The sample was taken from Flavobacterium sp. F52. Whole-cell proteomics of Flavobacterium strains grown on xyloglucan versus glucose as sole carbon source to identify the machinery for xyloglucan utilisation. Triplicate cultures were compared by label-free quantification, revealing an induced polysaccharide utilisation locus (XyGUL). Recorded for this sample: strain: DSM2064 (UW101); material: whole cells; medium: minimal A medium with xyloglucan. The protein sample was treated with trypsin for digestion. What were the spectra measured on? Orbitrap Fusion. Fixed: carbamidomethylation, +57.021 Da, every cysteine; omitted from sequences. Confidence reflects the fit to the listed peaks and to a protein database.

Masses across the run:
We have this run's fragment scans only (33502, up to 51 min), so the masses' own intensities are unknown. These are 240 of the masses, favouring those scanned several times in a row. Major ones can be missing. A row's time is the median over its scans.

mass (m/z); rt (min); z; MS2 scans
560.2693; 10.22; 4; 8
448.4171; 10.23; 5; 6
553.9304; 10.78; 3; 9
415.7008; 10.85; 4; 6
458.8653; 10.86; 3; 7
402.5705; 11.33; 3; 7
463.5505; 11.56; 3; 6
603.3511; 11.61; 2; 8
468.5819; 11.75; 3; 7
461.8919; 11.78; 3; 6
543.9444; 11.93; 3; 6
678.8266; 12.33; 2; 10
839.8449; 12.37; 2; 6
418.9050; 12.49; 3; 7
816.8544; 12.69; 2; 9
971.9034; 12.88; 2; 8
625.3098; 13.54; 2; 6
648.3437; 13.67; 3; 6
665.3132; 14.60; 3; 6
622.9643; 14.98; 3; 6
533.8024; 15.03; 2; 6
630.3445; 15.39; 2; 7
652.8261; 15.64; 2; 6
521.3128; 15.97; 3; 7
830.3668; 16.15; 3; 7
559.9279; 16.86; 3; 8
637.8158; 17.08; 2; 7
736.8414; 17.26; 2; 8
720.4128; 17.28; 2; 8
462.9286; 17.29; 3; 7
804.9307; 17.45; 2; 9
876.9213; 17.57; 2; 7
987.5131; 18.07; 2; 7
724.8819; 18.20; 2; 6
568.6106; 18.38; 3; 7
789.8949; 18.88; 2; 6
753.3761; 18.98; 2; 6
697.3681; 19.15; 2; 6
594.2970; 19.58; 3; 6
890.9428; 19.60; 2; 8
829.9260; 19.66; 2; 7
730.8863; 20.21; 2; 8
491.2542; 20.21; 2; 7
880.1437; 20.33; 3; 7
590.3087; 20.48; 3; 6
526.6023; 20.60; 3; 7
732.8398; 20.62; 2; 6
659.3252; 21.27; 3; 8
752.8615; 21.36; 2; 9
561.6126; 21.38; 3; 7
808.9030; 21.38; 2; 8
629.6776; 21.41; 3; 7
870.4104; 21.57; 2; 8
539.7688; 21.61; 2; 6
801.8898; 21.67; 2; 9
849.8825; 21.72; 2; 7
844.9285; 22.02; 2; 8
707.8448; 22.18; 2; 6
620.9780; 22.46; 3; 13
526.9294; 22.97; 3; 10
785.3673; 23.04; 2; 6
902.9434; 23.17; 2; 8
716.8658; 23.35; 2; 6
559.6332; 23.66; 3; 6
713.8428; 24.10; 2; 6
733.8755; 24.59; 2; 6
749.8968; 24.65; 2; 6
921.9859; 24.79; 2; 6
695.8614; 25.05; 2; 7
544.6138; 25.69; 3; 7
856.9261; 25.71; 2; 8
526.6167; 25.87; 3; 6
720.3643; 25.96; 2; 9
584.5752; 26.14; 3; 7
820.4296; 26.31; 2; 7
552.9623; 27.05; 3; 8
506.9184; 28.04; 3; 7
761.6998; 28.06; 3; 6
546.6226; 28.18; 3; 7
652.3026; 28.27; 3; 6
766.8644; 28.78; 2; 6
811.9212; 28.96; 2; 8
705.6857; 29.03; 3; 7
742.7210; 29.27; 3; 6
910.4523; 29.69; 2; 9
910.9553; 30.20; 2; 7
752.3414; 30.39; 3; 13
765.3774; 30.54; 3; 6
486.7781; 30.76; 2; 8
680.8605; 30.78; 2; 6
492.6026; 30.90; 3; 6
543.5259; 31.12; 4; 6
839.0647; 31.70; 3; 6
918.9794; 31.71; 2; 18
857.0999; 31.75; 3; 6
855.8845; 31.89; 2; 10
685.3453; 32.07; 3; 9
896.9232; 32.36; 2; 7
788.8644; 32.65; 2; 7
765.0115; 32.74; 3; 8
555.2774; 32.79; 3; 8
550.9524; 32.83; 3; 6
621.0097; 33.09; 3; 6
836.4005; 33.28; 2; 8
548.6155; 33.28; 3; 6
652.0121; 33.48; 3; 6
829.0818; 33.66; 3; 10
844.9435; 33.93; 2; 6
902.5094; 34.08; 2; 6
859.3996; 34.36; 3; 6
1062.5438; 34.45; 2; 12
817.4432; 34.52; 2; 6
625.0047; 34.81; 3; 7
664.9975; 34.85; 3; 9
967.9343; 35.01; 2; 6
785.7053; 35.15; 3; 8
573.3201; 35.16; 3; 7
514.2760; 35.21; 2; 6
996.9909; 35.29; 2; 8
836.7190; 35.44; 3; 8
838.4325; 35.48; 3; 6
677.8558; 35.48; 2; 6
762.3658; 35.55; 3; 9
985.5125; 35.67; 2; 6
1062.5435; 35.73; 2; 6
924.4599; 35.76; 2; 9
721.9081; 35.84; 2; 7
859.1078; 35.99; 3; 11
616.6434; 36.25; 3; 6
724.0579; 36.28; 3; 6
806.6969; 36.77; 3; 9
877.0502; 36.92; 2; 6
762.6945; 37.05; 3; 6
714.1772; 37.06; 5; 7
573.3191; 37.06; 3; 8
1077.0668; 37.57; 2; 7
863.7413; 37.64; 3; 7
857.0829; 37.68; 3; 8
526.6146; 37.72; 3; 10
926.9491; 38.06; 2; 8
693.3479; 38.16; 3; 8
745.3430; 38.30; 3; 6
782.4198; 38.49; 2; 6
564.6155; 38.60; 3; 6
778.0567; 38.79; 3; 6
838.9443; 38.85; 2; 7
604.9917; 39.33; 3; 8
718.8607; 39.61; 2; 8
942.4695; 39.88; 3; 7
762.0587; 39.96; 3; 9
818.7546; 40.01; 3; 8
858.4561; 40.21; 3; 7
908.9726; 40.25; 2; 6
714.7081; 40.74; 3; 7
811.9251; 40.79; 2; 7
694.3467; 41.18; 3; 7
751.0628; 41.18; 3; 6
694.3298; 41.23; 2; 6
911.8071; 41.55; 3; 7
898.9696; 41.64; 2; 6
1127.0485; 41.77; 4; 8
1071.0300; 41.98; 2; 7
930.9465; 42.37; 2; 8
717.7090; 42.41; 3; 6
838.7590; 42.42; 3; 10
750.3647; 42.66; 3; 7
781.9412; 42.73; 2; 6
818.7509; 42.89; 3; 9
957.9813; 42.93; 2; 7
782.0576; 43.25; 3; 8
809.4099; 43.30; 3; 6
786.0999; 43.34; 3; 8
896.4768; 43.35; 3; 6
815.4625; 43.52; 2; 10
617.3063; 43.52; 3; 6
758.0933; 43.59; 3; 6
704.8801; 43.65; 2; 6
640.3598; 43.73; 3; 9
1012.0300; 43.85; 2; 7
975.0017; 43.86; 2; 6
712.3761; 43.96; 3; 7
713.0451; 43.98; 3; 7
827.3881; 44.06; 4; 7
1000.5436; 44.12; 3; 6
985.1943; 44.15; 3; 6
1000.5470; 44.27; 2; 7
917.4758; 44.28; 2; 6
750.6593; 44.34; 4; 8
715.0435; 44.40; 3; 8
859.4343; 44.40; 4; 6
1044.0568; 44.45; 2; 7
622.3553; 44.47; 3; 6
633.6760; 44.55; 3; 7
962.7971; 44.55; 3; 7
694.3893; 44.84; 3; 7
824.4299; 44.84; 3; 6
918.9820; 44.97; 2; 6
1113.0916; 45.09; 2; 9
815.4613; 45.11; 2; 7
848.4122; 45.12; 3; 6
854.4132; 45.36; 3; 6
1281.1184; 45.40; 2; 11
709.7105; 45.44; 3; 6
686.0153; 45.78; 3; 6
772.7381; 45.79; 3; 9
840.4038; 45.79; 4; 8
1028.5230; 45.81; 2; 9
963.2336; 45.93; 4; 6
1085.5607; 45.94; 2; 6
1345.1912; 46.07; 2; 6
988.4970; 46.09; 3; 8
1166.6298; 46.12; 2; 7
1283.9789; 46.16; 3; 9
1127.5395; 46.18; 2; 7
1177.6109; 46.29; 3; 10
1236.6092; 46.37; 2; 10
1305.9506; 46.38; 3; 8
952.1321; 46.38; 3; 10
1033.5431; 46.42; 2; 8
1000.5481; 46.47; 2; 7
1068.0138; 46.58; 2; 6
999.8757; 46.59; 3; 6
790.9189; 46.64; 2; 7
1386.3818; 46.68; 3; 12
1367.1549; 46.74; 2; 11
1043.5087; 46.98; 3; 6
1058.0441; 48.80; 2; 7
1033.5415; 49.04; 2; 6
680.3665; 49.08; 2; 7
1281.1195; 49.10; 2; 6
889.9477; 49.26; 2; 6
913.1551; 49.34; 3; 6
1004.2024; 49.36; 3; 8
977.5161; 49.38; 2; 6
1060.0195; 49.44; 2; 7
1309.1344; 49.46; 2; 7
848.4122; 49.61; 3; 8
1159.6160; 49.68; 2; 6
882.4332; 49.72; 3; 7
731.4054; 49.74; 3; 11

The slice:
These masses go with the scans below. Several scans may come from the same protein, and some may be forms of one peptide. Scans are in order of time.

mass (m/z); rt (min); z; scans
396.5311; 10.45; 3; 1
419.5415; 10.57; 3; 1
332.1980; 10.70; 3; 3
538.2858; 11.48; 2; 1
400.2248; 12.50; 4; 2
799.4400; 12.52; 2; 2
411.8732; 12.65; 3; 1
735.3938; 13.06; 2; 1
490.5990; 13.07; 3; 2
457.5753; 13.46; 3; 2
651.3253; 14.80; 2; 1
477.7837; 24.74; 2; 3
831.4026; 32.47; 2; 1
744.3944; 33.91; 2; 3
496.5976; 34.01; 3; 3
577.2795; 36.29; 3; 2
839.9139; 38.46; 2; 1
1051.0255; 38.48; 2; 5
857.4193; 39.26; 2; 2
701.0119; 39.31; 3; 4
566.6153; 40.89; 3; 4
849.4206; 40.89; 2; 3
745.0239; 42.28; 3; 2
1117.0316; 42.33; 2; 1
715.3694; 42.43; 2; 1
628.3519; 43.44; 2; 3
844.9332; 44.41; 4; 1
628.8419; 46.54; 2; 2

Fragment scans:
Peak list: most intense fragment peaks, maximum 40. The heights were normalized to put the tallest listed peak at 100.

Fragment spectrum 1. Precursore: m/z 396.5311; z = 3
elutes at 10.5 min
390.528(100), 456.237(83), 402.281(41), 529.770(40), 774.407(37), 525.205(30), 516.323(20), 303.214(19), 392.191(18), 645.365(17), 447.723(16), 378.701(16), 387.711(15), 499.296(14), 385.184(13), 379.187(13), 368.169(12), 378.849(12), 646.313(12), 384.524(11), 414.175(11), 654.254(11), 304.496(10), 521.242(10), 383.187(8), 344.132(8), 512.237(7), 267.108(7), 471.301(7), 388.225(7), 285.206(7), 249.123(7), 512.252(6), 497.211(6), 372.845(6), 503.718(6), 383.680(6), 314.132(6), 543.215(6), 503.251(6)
Best hit: EFHEENVRK, very strong, 99%
Peaks accounted for: 390.528 [parent-H2O+++], 456.237 [y7++], 402.281 [y3], 529.770 [y8++], 774.407 [y6], 525.205 [b4-H2O], 516.323 [y4], 303.214 [y2], 645.365 [y5], 447.723 [y7-NH3++], 378.701 [y6-H2O++], 387.711 [y6++], 499.296 [y4-NH3], 414.175 [b3], 654.254 [b5-H2O], 304.496 [y7+++], 521.242 [b8++], 512.237 [b8-H2O++], 267.108 [internal HE], 249.123 [a2], 543.215 [b4]

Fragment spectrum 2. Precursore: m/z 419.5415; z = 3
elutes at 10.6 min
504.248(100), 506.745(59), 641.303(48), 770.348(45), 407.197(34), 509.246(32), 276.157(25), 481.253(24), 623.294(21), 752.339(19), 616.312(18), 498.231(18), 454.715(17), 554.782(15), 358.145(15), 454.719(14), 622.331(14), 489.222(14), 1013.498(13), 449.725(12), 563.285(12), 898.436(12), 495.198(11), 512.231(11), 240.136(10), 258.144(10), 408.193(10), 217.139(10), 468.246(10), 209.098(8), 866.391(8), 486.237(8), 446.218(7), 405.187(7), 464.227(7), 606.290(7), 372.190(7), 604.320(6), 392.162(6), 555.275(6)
Best hit: MINKEHPMEK, very strong, 99%
Peaks accounted for: 504.248 [y4], 506.745 [y8++], 641.303 [y5], 770.348 [y6], 407.197 [y3], 509.246 [internal NKEH], 276.157 [y2], 623.294 [y5-H2O], 752.339 [y6-H2O], 616.312 [b5], 498.231 [y8-NH3++], 554.782 [y9-NH3++], 358.145 [internal PME], 449.725 [y7++], 563.285 [y9++], 898.436 [y7], 495.198 [internal EHPM], 258.144 [y2-H2O], 217.139 [a2], 486.237 [y4-H2O], 372.190 [internal NKE]

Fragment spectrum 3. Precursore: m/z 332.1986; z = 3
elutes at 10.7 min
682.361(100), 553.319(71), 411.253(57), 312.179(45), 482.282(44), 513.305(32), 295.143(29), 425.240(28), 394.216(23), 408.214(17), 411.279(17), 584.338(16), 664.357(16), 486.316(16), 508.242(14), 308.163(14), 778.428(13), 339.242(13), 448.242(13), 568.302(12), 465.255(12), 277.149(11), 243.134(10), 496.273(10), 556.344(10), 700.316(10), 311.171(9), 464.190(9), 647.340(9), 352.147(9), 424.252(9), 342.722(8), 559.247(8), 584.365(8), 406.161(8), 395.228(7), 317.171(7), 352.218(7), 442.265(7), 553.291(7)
Best hit: KALEAAVHR, very strong, 99%
Peaks accounted for: 682.361 [y6], 553.319 [y5], 312.179 [y2], 482.282 [y4], 513.305 [b5], 425.240 [b4-NH3], 394.216 [y3-NH3], 584.338 [b6], 664.357 [y6-H2O], 465.255 [y4-NH3], 243.134 [internal LE], 496.273 [b5-NH3], 556.344 [a6], 424.252 [b4-H2O], 442.265 [b4]

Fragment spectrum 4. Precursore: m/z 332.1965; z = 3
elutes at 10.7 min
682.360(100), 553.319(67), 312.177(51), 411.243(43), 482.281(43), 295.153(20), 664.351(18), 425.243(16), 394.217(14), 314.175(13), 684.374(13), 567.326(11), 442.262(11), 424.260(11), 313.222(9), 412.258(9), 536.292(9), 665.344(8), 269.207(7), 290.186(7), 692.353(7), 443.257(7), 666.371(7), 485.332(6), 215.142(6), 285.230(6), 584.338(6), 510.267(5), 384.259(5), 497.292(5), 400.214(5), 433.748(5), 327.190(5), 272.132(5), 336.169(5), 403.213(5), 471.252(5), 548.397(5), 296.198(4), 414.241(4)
The same precursor as scan 3 and at about the same time. Shared peaks include scan 3's b4, b6, y2, y4, y5 and y6.
Best hit: KALEAAVHR, very strong, 99%
Peaks accounted for: 682.360 [y6], 553.319 [y5], 312.177 [y2], 411.243 [y3], 482.281 [y4], 295.153 [y2-NH3], 664.351 [y6-H2O], 394.217 [y3-NH3], 442.262 [b4], 313.222 [b3], 536.292 [y5-NH3], 285.230 [a3], 584.338 [b6], 433.748 [y8++], 296.198 [b3-NH3]

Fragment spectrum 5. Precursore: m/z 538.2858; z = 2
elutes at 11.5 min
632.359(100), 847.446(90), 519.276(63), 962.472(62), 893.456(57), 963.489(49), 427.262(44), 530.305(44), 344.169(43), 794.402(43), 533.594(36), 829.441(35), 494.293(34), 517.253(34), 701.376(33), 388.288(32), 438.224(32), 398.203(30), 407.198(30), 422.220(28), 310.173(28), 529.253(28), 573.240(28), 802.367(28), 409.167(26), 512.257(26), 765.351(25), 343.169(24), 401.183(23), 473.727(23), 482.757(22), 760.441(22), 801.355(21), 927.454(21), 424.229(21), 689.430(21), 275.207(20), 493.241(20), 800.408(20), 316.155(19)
Best hit: LDSQIEDKK, very strong, 99%
Peaks accounted for: 632.359 [y5], 847.446 [y7], 519.276 [y4], 962.472 [y8], 829.441 [y7-H2O], 801.355 [b7], 424.229 [y7++], 275.207 [y2], 316.155 [b3]

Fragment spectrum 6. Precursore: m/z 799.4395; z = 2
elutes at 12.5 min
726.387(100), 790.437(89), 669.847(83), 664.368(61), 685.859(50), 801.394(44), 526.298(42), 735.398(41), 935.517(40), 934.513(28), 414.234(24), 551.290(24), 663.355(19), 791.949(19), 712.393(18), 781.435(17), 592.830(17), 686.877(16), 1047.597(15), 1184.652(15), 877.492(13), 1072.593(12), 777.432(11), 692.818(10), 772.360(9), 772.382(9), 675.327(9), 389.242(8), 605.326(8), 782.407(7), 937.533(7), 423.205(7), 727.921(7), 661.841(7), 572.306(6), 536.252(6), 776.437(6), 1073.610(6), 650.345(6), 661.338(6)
Best hit: KVADHIGTIHHEIK, weak, 50%; KVADHLGTIHHEIK, weak, 50%
Peaks accounted for (first sequence): 726.387 [b13++], 790.437 [parent-H2O++], 669.847 [b12++], 664.368 [b6], 685.859 [y12++], 526.298 [y4], 735.398 [y13++], 935.517 [b9], 934.513 [y8], 414.234 [b4], 551.290 [b5], 663.355 [y5], 592.830 [y10++], 1047.597 [y9], 1184.652 [y10], 877.492 [y7], 1072.593 [b10], 389.242 [y3], 605.326 [b11++], 661.841 [b12-NH3++ 13C], 776.437 [y6], 650.345 [y11++], 661.338 [b12-NH3++]

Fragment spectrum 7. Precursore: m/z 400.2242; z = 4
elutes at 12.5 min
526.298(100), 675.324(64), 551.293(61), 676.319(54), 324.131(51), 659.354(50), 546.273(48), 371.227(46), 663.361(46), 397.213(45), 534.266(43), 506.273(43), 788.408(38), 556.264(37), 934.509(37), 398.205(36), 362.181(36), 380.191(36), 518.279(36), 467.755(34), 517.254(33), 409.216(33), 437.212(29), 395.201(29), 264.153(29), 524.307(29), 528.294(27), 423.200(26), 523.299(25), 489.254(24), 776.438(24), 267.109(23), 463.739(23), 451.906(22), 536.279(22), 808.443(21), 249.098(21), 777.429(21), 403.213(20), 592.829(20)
Best hit: KVADHIGTIHHEIK, weak, 45%; KVADHLGTIHHEIK, weak, 45%
Peaks accounted for (first sequence): 526.298 [y4], 551.293 [b5], 324.131 [internal ADH], 371.227 [y3-H2O], 663.361 [y5], 534.266 [b5-NH3], 934.509 [y8], 362.181 [internal HEI-H2O], 380.191 [internal HEI], 467.755 [y8++], 517.254 [internal IHHE], 409.216 [internal HIGT], 437.212 [internal ADHI], 423.200 [internal VADH], 523.299 [a5], 489.254 [internal TIHH], 776.438 [y6], 403.213 [b8-NH3++], 592.829 [y10++]

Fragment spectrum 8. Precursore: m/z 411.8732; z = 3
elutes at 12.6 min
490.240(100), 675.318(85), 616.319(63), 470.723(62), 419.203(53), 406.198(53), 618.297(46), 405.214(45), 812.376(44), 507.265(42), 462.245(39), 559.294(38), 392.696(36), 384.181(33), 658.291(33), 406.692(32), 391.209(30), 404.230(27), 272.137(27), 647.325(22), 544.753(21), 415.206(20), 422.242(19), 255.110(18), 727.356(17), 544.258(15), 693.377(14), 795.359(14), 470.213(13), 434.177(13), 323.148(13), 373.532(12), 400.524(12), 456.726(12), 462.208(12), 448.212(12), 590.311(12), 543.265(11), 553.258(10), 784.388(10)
Best hit: DRFAQGHQFK, very strong, 99%
Peaks accounted for: 490.240 [b4], 675.318 [b6], 616.319 [y5], 470.723 [b8++], 419.203 [b3], 406.198 [parent-NH3+++], 618.297 [b5], 405.214 [y3-NH3], 812.376 [b7], 462.245 [a4], 559.294 [y4], 658.291 [b6-NH3], 406.692 [b7++], 391.209 [a3], 404.230 [y3-H2O], 272.137 [b2], 647.325 [a6], 422.242 [y3], 255.110 [b2-NH3], 727.356 [y6-NH3], 544.258 [b9++], 795.359 [b7-NH3], 470.213 [internal GHQF], 323.148 [internal QGH], 373.532 [y9+++], 462.208 [b8-NH3++], 784.388 [a7]

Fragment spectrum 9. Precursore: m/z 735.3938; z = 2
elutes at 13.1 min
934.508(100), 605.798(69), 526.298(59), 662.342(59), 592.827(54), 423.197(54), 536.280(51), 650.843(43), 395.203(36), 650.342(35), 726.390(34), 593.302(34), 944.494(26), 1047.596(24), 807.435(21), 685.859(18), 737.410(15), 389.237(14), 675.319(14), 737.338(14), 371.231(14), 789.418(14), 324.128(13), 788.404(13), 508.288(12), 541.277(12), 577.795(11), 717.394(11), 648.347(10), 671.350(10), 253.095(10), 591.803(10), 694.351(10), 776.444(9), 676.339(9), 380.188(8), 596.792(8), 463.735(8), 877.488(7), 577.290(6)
Best hit: VADHLGTIHHEIK, weak, 50%; VADHIGTIHHEIK, weak, 50%
Peaks accounted for (first sequence): 934.508 [y8], 605.798 [b11++], 526.298 [y4], 662.342 [b12++], 592.827 [y10++], 423.197 [b4], 536.280 [b5], 650.843 [y11++ 13C], 395.203 [a4], 650.342 [y11++], 726.390 [parent-H2O++], 593.302 [b6], 944.494 [b9], 1047.596 [y9], 807.435 [b8], 685.859 [y12++], 389.237 [y3], 371.231 [y3-H2O], 789.418 [b8-H2O], 324.128 [internal ADH], 508.288 [y4-H2O], 541.277 [b10++], 253.095 [internal DH], 694.351 [b7], 776.444 [y6], 676.339 [b7-H2O], 596.792 [b11-H2O++], 877.488 [y7]

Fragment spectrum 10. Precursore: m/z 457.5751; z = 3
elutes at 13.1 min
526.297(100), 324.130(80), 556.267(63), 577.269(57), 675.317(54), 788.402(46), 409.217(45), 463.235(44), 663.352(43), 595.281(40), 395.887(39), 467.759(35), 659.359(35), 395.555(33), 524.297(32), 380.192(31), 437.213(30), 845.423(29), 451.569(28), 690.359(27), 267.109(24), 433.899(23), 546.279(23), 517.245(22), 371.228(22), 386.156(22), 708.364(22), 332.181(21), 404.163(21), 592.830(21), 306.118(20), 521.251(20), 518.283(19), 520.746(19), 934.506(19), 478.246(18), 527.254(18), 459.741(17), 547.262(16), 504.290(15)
Best hit: ADHIGTIHHEIK, strong, 85%; ADHLGTIHHEIK, very weak, 15%
Peaks accounted for (first sequence): 526.297 [y4], 324.130 [b3], 556.267 [b10++], 577.269 [b6-H2O], 409.217 [a4], 663.352 [y5], 595.281 [b6], 395.887 [y10+++ 13C], 467.759 [y8++], 395.555 [y10+++], 524.297 [y9++], 380.192 [internal HEI], 437.213 [b4], 845.423 [b8], 451.569 [parent-H2O+++], 690.359 [b7-H2O], 267.109 [internal HE], 433.899 [y11+++], 371.228 [y3-H2O], 386.156 [internal HHE-H2O], 708.364 [b7], 332.181 [y5++], 404.163 [internal HHE], 592.830 [y10++], 306.118 [b3-H2O], 934.506 [y8], 547.262 [b10-H2O++]

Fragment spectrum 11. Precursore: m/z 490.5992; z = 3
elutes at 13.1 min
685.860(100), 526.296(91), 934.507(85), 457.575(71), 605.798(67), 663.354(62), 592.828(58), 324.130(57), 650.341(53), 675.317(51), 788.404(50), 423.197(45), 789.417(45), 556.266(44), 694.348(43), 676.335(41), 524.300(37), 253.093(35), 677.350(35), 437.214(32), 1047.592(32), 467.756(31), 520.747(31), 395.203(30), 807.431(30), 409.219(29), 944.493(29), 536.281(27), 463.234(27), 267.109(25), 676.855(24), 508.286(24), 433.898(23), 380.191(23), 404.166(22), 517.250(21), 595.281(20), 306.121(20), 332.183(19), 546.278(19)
Best hit: VADHLGTIHHEIK, weak, 50%; VADHIGTIHHEIK, weak, 50%
Peaks accounted for (first sequence): 685.860 [y12++], 526.296 [y4], 934.507 [y8], 457.575 [y12+++], 605.798 [b11++], 663.354 [y5], 592.828 [y10++], 324.130 [internal ADH], 650.341 [y11++], 423.197 [b4], 789.417 [b8-H2O], 694.348 [b7], 676.335 [b7-H2O], 524.300 [y9++], 253.093 [internal DH], 677.350 [y12-NH3++], 437.214 [internal ADHL], 1047.592 [y9], 467.756 [y8++], 395.203 [a4], 807.431 [b8], 409.219 [internal HLGT], 944.493 [b9], 536.281 [b5], 267.109 [internal HE], 676.855 [y12-H2O++], 508.286 [y4-H2O], 433.898 [y11+++], 380.191 [internal HEI], 404.166 [internal HHE], 517.250 [internal IHHE], 332.183 [y5++]

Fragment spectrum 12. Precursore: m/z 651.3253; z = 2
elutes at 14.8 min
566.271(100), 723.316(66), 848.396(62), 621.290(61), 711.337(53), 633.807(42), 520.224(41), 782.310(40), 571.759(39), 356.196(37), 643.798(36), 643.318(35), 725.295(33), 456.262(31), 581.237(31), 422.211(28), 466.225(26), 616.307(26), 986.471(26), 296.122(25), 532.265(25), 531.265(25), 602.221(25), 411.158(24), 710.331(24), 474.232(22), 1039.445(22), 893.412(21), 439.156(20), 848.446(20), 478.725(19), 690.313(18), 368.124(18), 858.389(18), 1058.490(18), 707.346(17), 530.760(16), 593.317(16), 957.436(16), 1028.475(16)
Best hit: AVANVHDDAYVK, very strong, 99%
Peaks accounted for: 566.271 [y10++], 520.224 [b10-NH3++], 356.196 [b4], 710.331 [y6], 1039.445 [b10-NH3], 893.412 [b9], 439.156 [internal HDDA], 690.313 [b7-NH3], 707.346 [b7], 530.760 [y9++]

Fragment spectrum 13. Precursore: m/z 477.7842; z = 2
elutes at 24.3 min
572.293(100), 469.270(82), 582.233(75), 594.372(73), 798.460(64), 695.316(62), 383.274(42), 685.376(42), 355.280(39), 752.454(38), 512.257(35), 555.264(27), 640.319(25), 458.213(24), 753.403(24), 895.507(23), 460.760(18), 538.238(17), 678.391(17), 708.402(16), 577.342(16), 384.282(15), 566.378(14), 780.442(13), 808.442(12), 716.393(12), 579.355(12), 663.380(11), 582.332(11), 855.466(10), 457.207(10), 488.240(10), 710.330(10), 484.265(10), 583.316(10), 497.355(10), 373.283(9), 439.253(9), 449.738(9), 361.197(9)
Best hit: RLIPNWR, very strong, 99%
Peaks accounted for: 572.293 [y4], 469.270 [parent-NH3++], 594.372 [b5], 798.460 [y6], 383.274 [b3], 685.376 [y5], 355.280 [a3], 752.454 [a6], 555.264 [y4-NH3], 458.213 [y3-NH3], 577.342 [b5-NH3], 566.378 [a5], 780.442 [b6], 361.197 [y2]

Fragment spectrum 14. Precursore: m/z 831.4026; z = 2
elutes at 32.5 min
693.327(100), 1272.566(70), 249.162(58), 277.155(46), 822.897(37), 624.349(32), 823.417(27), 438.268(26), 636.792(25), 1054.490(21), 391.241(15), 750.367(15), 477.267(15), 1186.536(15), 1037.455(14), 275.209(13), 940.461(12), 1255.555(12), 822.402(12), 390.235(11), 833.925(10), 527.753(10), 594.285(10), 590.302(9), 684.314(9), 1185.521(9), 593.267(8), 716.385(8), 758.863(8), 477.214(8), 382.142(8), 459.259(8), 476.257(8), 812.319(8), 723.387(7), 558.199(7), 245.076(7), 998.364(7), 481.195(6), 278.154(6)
Best hit: YLISMNSNDWYKK, very strong, 99%
Peaks accounted for: 693.327 [y11++], 1272.566 [y10], 249.162 [a2], 277.155 [b2], 822.897 [parent-NH3++], 624.349 [y4], 438.268 [y3], 636.792 [y10++], 1054.490 [y8], 477.267 [b4], 1037.455 [y8-NH3], 275.209 [y2], 940.461 [y7], 1255.555 [y10-NH3], 822.402 [parent-H2O++], 390.235 [b3], 527.753 [y8++], 590.302 [b5-H2O], 684.314 [y11-H2O++], 1185.521 [y9], 593.267 [y9++], 459.259 [b4-H2O]

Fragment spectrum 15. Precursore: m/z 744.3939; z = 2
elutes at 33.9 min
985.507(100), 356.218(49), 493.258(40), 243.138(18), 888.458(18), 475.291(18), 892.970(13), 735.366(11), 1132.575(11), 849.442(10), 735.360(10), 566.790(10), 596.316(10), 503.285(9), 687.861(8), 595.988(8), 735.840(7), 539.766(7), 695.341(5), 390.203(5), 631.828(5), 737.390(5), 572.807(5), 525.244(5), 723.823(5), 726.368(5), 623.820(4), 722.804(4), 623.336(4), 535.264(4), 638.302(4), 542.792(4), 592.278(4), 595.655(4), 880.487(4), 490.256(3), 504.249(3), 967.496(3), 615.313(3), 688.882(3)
Best hit: IELFPPGHYLSSK, strong, 90%
Peaks accounted for: 985.507 [y9], 356.218 [b3], 493.258 [y9++], 243.138 [b2], 888.458 [y8], 475.291 [a4], 1132.575 [y10], 566.790 [y10++], 503.285 [b4], 687.861 [y12++], 390.203 [internal ELF], 623.336 [y11++], 967.496 [y9-H2O]

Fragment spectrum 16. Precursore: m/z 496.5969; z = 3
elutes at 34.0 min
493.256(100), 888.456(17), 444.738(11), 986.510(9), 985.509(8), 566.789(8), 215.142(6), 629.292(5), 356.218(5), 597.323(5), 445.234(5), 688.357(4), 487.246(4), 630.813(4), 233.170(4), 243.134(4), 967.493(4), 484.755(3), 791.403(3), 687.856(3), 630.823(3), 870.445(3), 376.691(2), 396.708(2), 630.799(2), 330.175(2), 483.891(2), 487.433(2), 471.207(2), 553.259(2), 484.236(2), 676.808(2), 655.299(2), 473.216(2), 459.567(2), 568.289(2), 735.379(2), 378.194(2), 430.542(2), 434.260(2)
The same neutral mass as scan 15, in a different charge state and at about the same time. The peaks in common include scan 15's b2, b3, y8, y9, y9++, y10++ and y12++.
Best hit: IELFPPGHYLSSK, strong, 90%
Peaks accounted for: 493.256 [y9++], 888.456 [y8], 986.510 [y9 13C], 985.509 [y9], 566.789 [y10++], 356.218 [b3], 597.323 [y5], 688.357 [y12++ 13C], 243.134 [b2], 967.493 [y9-H2O], 791.403 [y7], 687.856 [y12++], 870.445 [y8-H2O], 568.289 [internal PGHYL], 378.194 [y10+++], 434.260 [y4]

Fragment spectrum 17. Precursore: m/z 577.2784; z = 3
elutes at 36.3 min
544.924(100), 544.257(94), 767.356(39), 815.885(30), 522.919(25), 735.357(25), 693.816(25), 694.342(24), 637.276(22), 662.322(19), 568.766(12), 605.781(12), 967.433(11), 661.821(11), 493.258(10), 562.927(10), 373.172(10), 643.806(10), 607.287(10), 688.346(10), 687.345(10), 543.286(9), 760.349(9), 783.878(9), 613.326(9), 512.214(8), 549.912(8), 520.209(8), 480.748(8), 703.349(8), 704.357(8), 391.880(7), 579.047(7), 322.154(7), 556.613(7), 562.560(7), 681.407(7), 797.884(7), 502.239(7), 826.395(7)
Best hit: VPFLDKEFM[Oxidation]DVAM[Oxidation]R, strong, 90%
Peaks accounted for: 544.257 [y13+++], 767.356 [y12++], 815.885 [y13++], 735.357 [y12-CH4SO++], 693.816 [y11++], 637.276 [y10++], 661.821 [y11-CH4SO++], 607.287 [y5], 543.286 [y5-CH4SO], 783.878 [y13-CH4SO++], 322.154 [y2]

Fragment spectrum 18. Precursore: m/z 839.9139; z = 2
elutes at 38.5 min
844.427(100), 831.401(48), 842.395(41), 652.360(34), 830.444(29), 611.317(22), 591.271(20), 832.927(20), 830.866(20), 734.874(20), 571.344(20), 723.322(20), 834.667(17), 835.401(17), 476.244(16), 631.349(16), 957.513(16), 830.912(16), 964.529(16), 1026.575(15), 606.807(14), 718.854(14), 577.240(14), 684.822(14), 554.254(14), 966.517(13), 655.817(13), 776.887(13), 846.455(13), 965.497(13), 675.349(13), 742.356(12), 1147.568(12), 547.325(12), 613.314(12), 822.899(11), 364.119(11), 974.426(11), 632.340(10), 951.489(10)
Best hit: KAFEDMLPESVAWR, strong, 90%
Peaks accounted for: 844.427 [y7], 831.401 [parent-NH3++], 591.271 [b5], 835.401 [b7], 476.244 [b4], 957.513 [y8], 830.912 [parent-H2O++]

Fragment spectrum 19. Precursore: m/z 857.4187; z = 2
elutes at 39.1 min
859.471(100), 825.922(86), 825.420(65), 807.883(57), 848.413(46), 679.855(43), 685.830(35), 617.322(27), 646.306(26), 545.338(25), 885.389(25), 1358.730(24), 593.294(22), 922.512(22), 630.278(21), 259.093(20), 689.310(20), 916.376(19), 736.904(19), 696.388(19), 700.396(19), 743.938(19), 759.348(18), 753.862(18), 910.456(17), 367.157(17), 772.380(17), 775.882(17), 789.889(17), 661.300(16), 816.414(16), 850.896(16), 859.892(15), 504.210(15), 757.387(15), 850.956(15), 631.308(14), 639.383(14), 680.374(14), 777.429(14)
Compared with scan 17, this peptide measures about 15.99 Da lighter. Shifted by that mass, divided by the ion's charge: that scan's y11++ to 685.830, y12++ to 759.348, y13++ to 807.883.
Best hit: VPFLDKEFM[Oxidation]DVAMR, moderate, 65%; VPFLDKEFMDVAM[Oxidation]R, very weak, 20%
Peaks accounted for (first sequence): 825.922 [parent-CH4SO++ 13C], 825.420 [parent-CH4SO++], 807.883 [y13++], 848.413 [parent-H2O++], 685.830 [y11++], 885.389 [y7], 700.396 [b6], 759.348 [y12++], 775.882 [y13-CH4SO++]

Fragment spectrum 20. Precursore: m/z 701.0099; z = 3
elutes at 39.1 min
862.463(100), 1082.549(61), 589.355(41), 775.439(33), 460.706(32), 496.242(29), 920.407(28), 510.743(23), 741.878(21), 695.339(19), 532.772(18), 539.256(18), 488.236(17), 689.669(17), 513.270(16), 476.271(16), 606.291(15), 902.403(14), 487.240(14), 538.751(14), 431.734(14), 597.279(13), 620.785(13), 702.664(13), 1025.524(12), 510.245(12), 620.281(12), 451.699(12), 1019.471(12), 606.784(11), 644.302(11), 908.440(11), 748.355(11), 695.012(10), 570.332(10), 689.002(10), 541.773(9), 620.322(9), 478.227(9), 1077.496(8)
Best hit: QKEQFSDGVGYSWIDTLK, strong, 90%
Peaks accounted for: 862.463 [y7], 1082.549 [y9], 589.355 [y5], 775.439 [y6], 460.706 [b8++], 496.242 [b4-H2O], 920.407 [b8], 695.339 [parent-NH3+++], 532.772 [y9-H2O++], 539.256 [b10++ 13C], 513.270 [y8++], 476.271 [y4], 902.403 [b8-H2O], 538.751 [b10++], 431.734 [y7++], 620.785 [b11++ 13C], 1025.524 [y8], 510.245 [b9++], 620.281 [b11++], 451.699 [b8-H2O++], 1019.471 [b9], 644.302 [b5-NH3], 748.355 [b6], 695.012 [parent-H2O+++], 541.773 [y9++]

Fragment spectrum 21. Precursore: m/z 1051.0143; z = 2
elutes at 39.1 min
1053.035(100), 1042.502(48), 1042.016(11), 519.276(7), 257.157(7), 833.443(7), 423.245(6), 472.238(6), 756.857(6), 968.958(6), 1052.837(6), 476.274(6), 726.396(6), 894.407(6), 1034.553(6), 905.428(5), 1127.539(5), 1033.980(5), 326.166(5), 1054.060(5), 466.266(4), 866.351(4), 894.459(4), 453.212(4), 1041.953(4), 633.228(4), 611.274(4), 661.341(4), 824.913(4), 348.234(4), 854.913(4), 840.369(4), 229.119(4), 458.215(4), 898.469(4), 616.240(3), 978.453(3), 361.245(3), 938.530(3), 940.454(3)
Best hit: QKEQFSDGVGYSWIDTLK, weak, 60%; anything else, weak, 40%
Peaks accounted for: 1042.502 [parent-NH3++], 1042.016 [parent-H2O++], 257.157 [b2], 968.958 [b17-H2O++], 476.274 [y4], 611.274 [b11-H2O++], 661.341 [b5], 361.245 [y3]

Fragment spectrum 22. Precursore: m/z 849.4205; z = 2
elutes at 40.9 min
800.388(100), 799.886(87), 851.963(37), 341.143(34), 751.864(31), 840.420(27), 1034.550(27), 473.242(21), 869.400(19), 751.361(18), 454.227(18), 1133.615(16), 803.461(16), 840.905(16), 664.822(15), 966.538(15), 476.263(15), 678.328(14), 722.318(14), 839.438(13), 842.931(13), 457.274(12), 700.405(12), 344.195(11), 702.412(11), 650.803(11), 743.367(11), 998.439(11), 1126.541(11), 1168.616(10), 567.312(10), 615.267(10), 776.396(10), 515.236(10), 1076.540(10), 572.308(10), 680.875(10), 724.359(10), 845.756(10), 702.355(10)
Best hit: VPFLDKEFMDVAMR, very strong, 99%
Peaks accounted for: 800.388 [y13++ 13C], 799.886 [y13++], 751.864 [y12++ 13C], 840.420 [parent-H2O++], 473.242 [internal PFLD], 869.400 [y7], 751.361 [y12++], 840.905 [parent-NH3++], 476.263 [y4], 457.274 [b4], 700.405 [b6], 344.195 [b3], 998.439 [y8], 1126.541 [y9], 572.308 [b5]

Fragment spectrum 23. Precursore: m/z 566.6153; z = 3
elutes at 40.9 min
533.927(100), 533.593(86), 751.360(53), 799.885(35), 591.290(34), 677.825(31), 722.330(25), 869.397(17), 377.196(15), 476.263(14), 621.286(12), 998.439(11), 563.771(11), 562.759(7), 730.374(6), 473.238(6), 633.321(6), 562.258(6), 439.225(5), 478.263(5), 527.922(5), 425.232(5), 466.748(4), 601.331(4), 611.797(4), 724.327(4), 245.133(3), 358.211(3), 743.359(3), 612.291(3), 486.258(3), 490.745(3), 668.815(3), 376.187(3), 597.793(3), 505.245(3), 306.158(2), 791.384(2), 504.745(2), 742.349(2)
The same neutral mass as scan 22, in a different charge state and at about the same time. The peaks in common include that scan's y4, y7, y8, y12++ and y13++.
Best hit: VPFLDKEFMDVAMR, very strong, 99%
Peaks accounted for: 533.927 [y13+++ 13C], 533.593 [y13+++], 751.360 [y12++], 799.885 [y13++], 591.290 [y5], 677.825 [y11++], 722.330 [y6], 869.397 [y7], 377.196 [y3], 476.263 [y4], 621.286 [y10++], 998.439 [y8], 563.771 [y9++], 730.374 [internal PFLDKE], 473.238 [internal PFLD], 601.331 [internal PFLDK], 611.797 [b10++], 358.211 [internal PFL], 668.815 [y11-H2O++], 376.187 [internal FLD], 306.158 [y2], 742.349 [y12-H2O++]

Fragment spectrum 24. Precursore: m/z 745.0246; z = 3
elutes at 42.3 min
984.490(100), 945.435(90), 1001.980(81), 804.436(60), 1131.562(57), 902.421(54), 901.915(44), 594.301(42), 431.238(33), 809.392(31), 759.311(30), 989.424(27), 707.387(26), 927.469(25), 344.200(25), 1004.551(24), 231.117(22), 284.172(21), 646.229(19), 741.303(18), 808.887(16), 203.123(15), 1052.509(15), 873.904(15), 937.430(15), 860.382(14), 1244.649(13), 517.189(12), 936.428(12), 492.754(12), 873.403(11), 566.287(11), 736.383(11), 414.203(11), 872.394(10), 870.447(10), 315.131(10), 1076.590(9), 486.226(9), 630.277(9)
Best hit: MVLSGEGADELFGGYLYFHK, very strong, 99%
Peaks accounted for: 984.490 [y8], 945.435 [y17++], 1001.980 [y18++], 1131.562 [y9], 902.421 [y16++ 13C], 901.915 [y16++], 594.301 [y4], 431.238 [b4], 809.392 [y14++ 13C], 989.424 [b10], 707.387 [y5], 927.469 [y7], 344.200 [b3], 231.117 [b2], 284.172 [y2], 808.887 [y14++], 203.123 [a2], 873.904 [y15++ 13C], 860.382 [b9], 1244.649 [y10], 936.428 [y17-H2O++], 492.754 [y8++], 873.403 [y15++], 566.287 [y9++], 870.447 [y6], 315.131 [internal GEGA]

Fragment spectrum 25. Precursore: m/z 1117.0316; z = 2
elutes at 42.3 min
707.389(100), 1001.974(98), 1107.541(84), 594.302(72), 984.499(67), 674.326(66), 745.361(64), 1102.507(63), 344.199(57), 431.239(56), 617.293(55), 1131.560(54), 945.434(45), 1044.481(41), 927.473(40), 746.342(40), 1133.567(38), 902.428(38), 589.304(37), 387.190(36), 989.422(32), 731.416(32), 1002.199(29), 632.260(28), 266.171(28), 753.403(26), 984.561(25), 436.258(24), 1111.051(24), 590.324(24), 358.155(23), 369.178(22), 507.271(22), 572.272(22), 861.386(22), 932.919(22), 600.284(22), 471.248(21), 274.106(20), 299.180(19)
Same neutral mass as scan 24, in a different charge state and at about the same time. Shared peaks include scan 24's b10, y4, y5, y7, y8, y9, y17++ and y18++.
Best hit: MVLSGEGADELFGGYLYFHK, very strong, 99%
Peaks accounted for: 707.389 [y5], 1001.974 [y18++], 594.302 [y4], 984.499 [y8], 674.326 [b7], 745.361 [b8], 1102.507 [b11], 344.199 [b3], 431.239 [b4], 617.293 [b6], 1131.560 [y9], 945.434 [y17++], 927.473 [y7], 589.304 [a6], 989.422 [b10]

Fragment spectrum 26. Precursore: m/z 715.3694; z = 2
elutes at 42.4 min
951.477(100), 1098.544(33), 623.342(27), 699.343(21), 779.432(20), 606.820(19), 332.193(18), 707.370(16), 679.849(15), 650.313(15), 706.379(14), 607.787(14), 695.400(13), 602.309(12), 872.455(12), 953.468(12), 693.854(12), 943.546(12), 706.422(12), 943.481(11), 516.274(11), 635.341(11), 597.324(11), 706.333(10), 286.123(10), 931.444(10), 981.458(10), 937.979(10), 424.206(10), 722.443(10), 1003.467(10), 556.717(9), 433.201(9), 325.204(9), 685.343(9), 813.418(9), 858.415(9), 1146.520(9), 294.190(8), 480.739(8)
Best hit: AFLFGDGVFETVK, strong, 90%
Peaks accounted for: 951.477 [y9], 1098.544 [y10], 623.342 [y5], 779.432 [y7], 332.193 [b3], 679.849 [y12++], 706.379 [parent-H2O++], 597.324 [y11-H2O++]

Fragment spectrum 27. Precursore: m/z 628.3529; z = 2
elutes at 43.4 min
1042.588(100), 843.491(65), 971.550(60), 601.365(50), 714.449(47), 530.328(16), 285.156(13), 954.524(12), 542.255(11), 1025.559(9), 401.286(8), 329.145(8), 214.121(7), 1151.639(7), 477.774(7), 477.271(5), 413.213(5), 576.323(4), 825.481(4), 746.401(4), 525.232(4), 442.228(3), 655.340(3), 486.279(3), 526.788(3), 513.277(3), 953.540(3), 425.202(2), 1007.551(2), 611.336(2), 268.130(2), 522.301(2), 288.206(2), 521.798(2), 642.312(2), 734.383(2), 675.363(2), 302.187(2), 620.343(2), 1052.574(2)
Best hit: NVAQEIAELIR, very strong, 99%
Peaks accounted for: 1042.588 [y9], 843.491 [y7], 971.550 [y8], 601.365 [y5], 714.449 [y6], 530.328 [y4], 285.156 [b3], 954.524 [y8-NH3], 542.255 [b5], 1025.559 [y9-NH3], 401.286 [y3], 329.145 [internal AQE], 214.121 [b2], 477.271 [y8-H2O++], 413.213 [b4], 825.481 [y7-H2O], 525.232 [b5-NH3], 442.228 [internal AQEI], 655.340 [b6], 486.279 [y8++], 953.540 [y8-H2O], 268.130 [b3-NH3], 522.301 [y9++ 13C], 288.206 [y2], 521.798 [y9++]

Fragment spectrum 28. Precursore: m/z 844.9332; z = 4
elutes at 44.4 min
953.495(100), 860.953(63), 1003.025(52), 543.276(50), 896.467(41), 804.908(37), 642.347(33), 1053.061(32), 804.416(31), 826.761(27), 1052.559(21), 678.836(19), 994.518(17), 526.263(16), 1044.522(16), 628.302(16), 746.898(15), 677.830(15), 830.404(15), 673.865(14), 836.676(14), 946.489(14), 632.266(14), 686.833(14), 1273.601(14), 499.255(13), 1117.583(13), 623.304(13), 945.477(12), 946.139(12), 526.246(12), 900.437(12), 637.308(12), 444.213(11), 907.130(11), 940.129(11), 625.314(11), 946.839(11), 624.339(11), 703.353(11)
Best hit: LNTDVVNSGPFEVVNALDFNQIEHLVEVHK, strong, 90%
Peaks accounted for: 953.495 [y16++], 860.953 [y14++], 1003.025 [y17++], 543.276 [b5], 896.467 [y15++], 642.347 [b6], 1053.061 [y18++ 13C], 804.416 [y13++], 1052.559 [y18++], 994.518 [y17-NH3++], 746.898 [y12++], 1273.601 [b12], 945.477 [y25+++], 526.246 [b5-NH3], 900.437 [b9], 444.213 [b4], 625.314 [b6-NH3], 624.339 [b6-H2O]

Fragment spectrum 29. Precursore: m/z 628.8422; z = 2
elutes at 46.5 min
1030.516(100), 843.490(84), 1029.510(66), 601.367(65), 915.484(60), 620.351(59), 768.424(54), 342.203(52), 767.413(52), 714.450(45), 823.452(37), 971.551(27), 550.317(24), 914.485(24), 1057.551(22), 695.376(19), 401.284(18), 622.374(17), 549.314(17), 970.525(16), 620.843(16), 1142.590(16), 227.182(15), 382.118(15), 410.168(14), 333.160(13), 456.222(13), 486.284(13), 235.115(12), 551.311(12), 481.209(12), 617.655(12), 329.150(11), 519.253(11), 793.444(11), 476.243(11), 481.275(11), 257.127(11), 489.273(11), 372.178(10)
Compared with scan 27, this peptide measures about 0.98 Da heavier. Recurring here: scan 27's y3, y5, y6, y7, y8 and y8++.
Best hit: N[Deamidated]VAQEIAELIR, strong, 85%; anything else, very weak, 15%
Peaks accounted for: 843.490 [y7], 601.367 [y5], 714.450 [y6], 971.551 [y8], 401.284 [y3], 486.284 [y8++]
Likely co-fragmented peptide: ILDFFANLFR (2+), giving 342.203 [b3], 489.273 [b4], 549.314 [y4], 620.351 [y5], 914.485 [y7], 1029.510 [y8], 1142.590 [y9]

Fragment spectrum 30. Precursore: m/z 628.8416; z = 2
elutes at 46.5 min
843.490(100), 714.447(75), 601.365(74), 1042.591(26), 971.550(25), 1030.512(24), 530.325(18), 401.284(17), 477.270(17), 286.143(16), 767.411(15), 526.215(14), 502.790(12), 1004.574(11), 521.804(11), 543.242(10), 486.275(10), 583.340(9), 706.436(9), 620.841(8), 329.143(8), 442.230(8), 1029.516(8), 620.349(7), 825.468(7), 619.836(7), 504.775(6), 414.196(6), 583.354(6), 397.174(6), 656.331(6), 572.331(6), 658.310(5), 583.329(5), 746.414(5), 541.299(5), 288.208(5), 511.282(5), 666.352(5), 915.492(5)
The same precursor as scan 29 and at about the same time. The peaks in common include that scan's y3, y5, y6, y7, y8 and y8++.
Best hit: N[Deamidated]VAQEIAELIR, very strong, 98%
Peaks accounted for: 843.490 [y7], 714.447 [y6], 601.365 [y5], 1042.591 [y9], 971.550 [y8], 530.325 [y4], 401.284 [y3], 477.270 [y8-H2O++], 286.143 [b3], 526.215 [b5-NH3], 521.804 [y9++], 543.242 [b5], 486.275 [y8++], 329.143 [internal AQE], 442.230 [internal AQEI], 825.468 [y7-H2O], 619.836 [parent-H2O++], 414.196 [b4], 583.354 [y5-H2O], 397.174 [b4-NH3], 656.331 [b6], 288.208 [y2]

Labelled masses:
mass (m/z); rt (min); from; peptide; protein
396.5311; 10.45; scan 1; EFHEENVRK; asparagine synthase (glutamine-hydrolyzing) (A0A1G5EHP0)
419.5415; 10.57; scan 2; MINKEHPMEK; asparagine synthase (glutamine-hydrolyzing) (A0A1G5EHP0)
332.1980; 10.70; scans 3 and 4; KALEAAVHR; asparagine synthase (glutamine-hydrolyzing) (A0A1G5EHP0)
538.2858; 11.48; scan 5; LDSQIEDKK; -
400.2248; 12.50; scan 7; KVADHIGTIHHEIK (I or L uncertain); asparagine synthase (glutamine-hydrolyzing) (A0A1G5EHP0)
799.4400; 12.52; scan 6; KVADHIGTIHHEIK (I or L uncertain); asparagine synthase (glutamine-hydrolyzing) (A0A1G5EHP0)
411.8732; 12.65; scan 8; DRFAQGHQFK; -
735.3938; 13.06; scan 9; VADHLGTIHHEIK (I or L uncertain); asparagine synthase (glutamine-hydrolyzing) (A0A1G5EHP0)
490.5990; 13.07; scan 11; VADHLGTIHHEIK (I or L uncertain); asparagine synthase (glutamine-hydrolyzing) (A0A1G5EHP0)
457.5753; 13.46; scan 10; ADHIGTIHHEIK; asparagine synthase (glutamine-hydrolyzing) (A0A1G5EHP0)
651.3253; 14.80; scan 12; AVANVHDDAYVK; asparagine synthase (glutamine-hydrolyzing) (A0A1G5EHP0)
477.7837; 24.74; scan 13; RLIPNWR; -
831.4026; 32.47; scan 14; YLISMNSNDWYKK; -
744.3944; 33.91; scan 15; IELFPPGHYLSSK; asparagine synthase (glutamine-hydrolyzing) (A0A1G5EHP0)
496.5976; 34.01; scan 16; IELFPPGHYLSSK; asparagine synthase (glutamine-hydrolyzing) (A0A1G5EHP0)
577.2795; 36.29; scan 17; VPFLDKEFM[Oxidation]DVAM[Oxidation]R; asparagine synthase (glutamine-hydrolyzing) (A0A1G5EHP0)
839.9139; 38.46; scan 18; KAFEDMLPESVAWR; asparagine synthase (glutamine-hydrolyzing) (A0A1G5EHP0)
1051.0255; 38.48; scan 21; QKEQFSDGVGYSWIDTLK (uncertain); asparagine synthase (glutamine-hydrolyzing) (A0A1G5EHP0), if the peptide is right
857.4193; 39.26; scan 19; VPFLDKEFM[Oxidation]DVAMR (site uncertain); asparagine synthase (glutamine-hydrolyzing) (A0A1G5EHP0)
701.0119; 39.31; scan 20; QKEQFSDGVGYSWIDTLK; asparagine synthase (glutamine-hydrolyzing) (A0A1G5EHP0)
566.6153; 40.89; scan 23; VPFLDKEFMDVAMR; asparagine synthase (glutamine-hydrolyzing) (A0A1G5EHP0)
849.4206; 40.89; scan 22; VPFLDKEFMDVAMR; asparagine synthase (glutamine-hydrolyzing) (A0A1G5EHP0)
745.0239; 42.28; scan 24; MVLSGEGADELFGGYLYFHK; asparagine synthase (glutamine-hydrolyzing) (A0A1G5EHP0)
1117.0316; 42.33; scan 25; MVLSGEGADELFGGYLYFHK; asparagine synthase (glutamine-hydrolyzing) (A0A1G5EHP0)
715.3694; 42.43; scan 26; AFLFGDGVFETVK; -
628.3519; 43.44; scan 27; NVAQEIAELIR; -
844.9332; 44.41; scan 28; LNTDVVNSGPFEVVNALDFNQIEHLVEVHK; Nucleoside-diphosphate-sugar epimerase (A0ABY0L977)
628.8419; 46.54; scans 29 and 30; N[Deamidated]VAQEIAELIR; -

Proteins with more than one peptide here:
- Scans 1, 2, 3, 4, 6, 7, 9, 10, 11, 12, 15, 16, 17, 18, 19, 20, 22, 23, 24 and 25: 12 peptides of asparagine synthase (glutamine-hydrolyzing) (asnB_2, A0A1G5EHP0, Flavobacterium anhuiense). These scans cover residues 172-184, 214-222, 286-299, 344-363, 369-377, 402-415, 422-431, 436-467 and 546-557 of its 558 residues. Scan 21 may belong here too.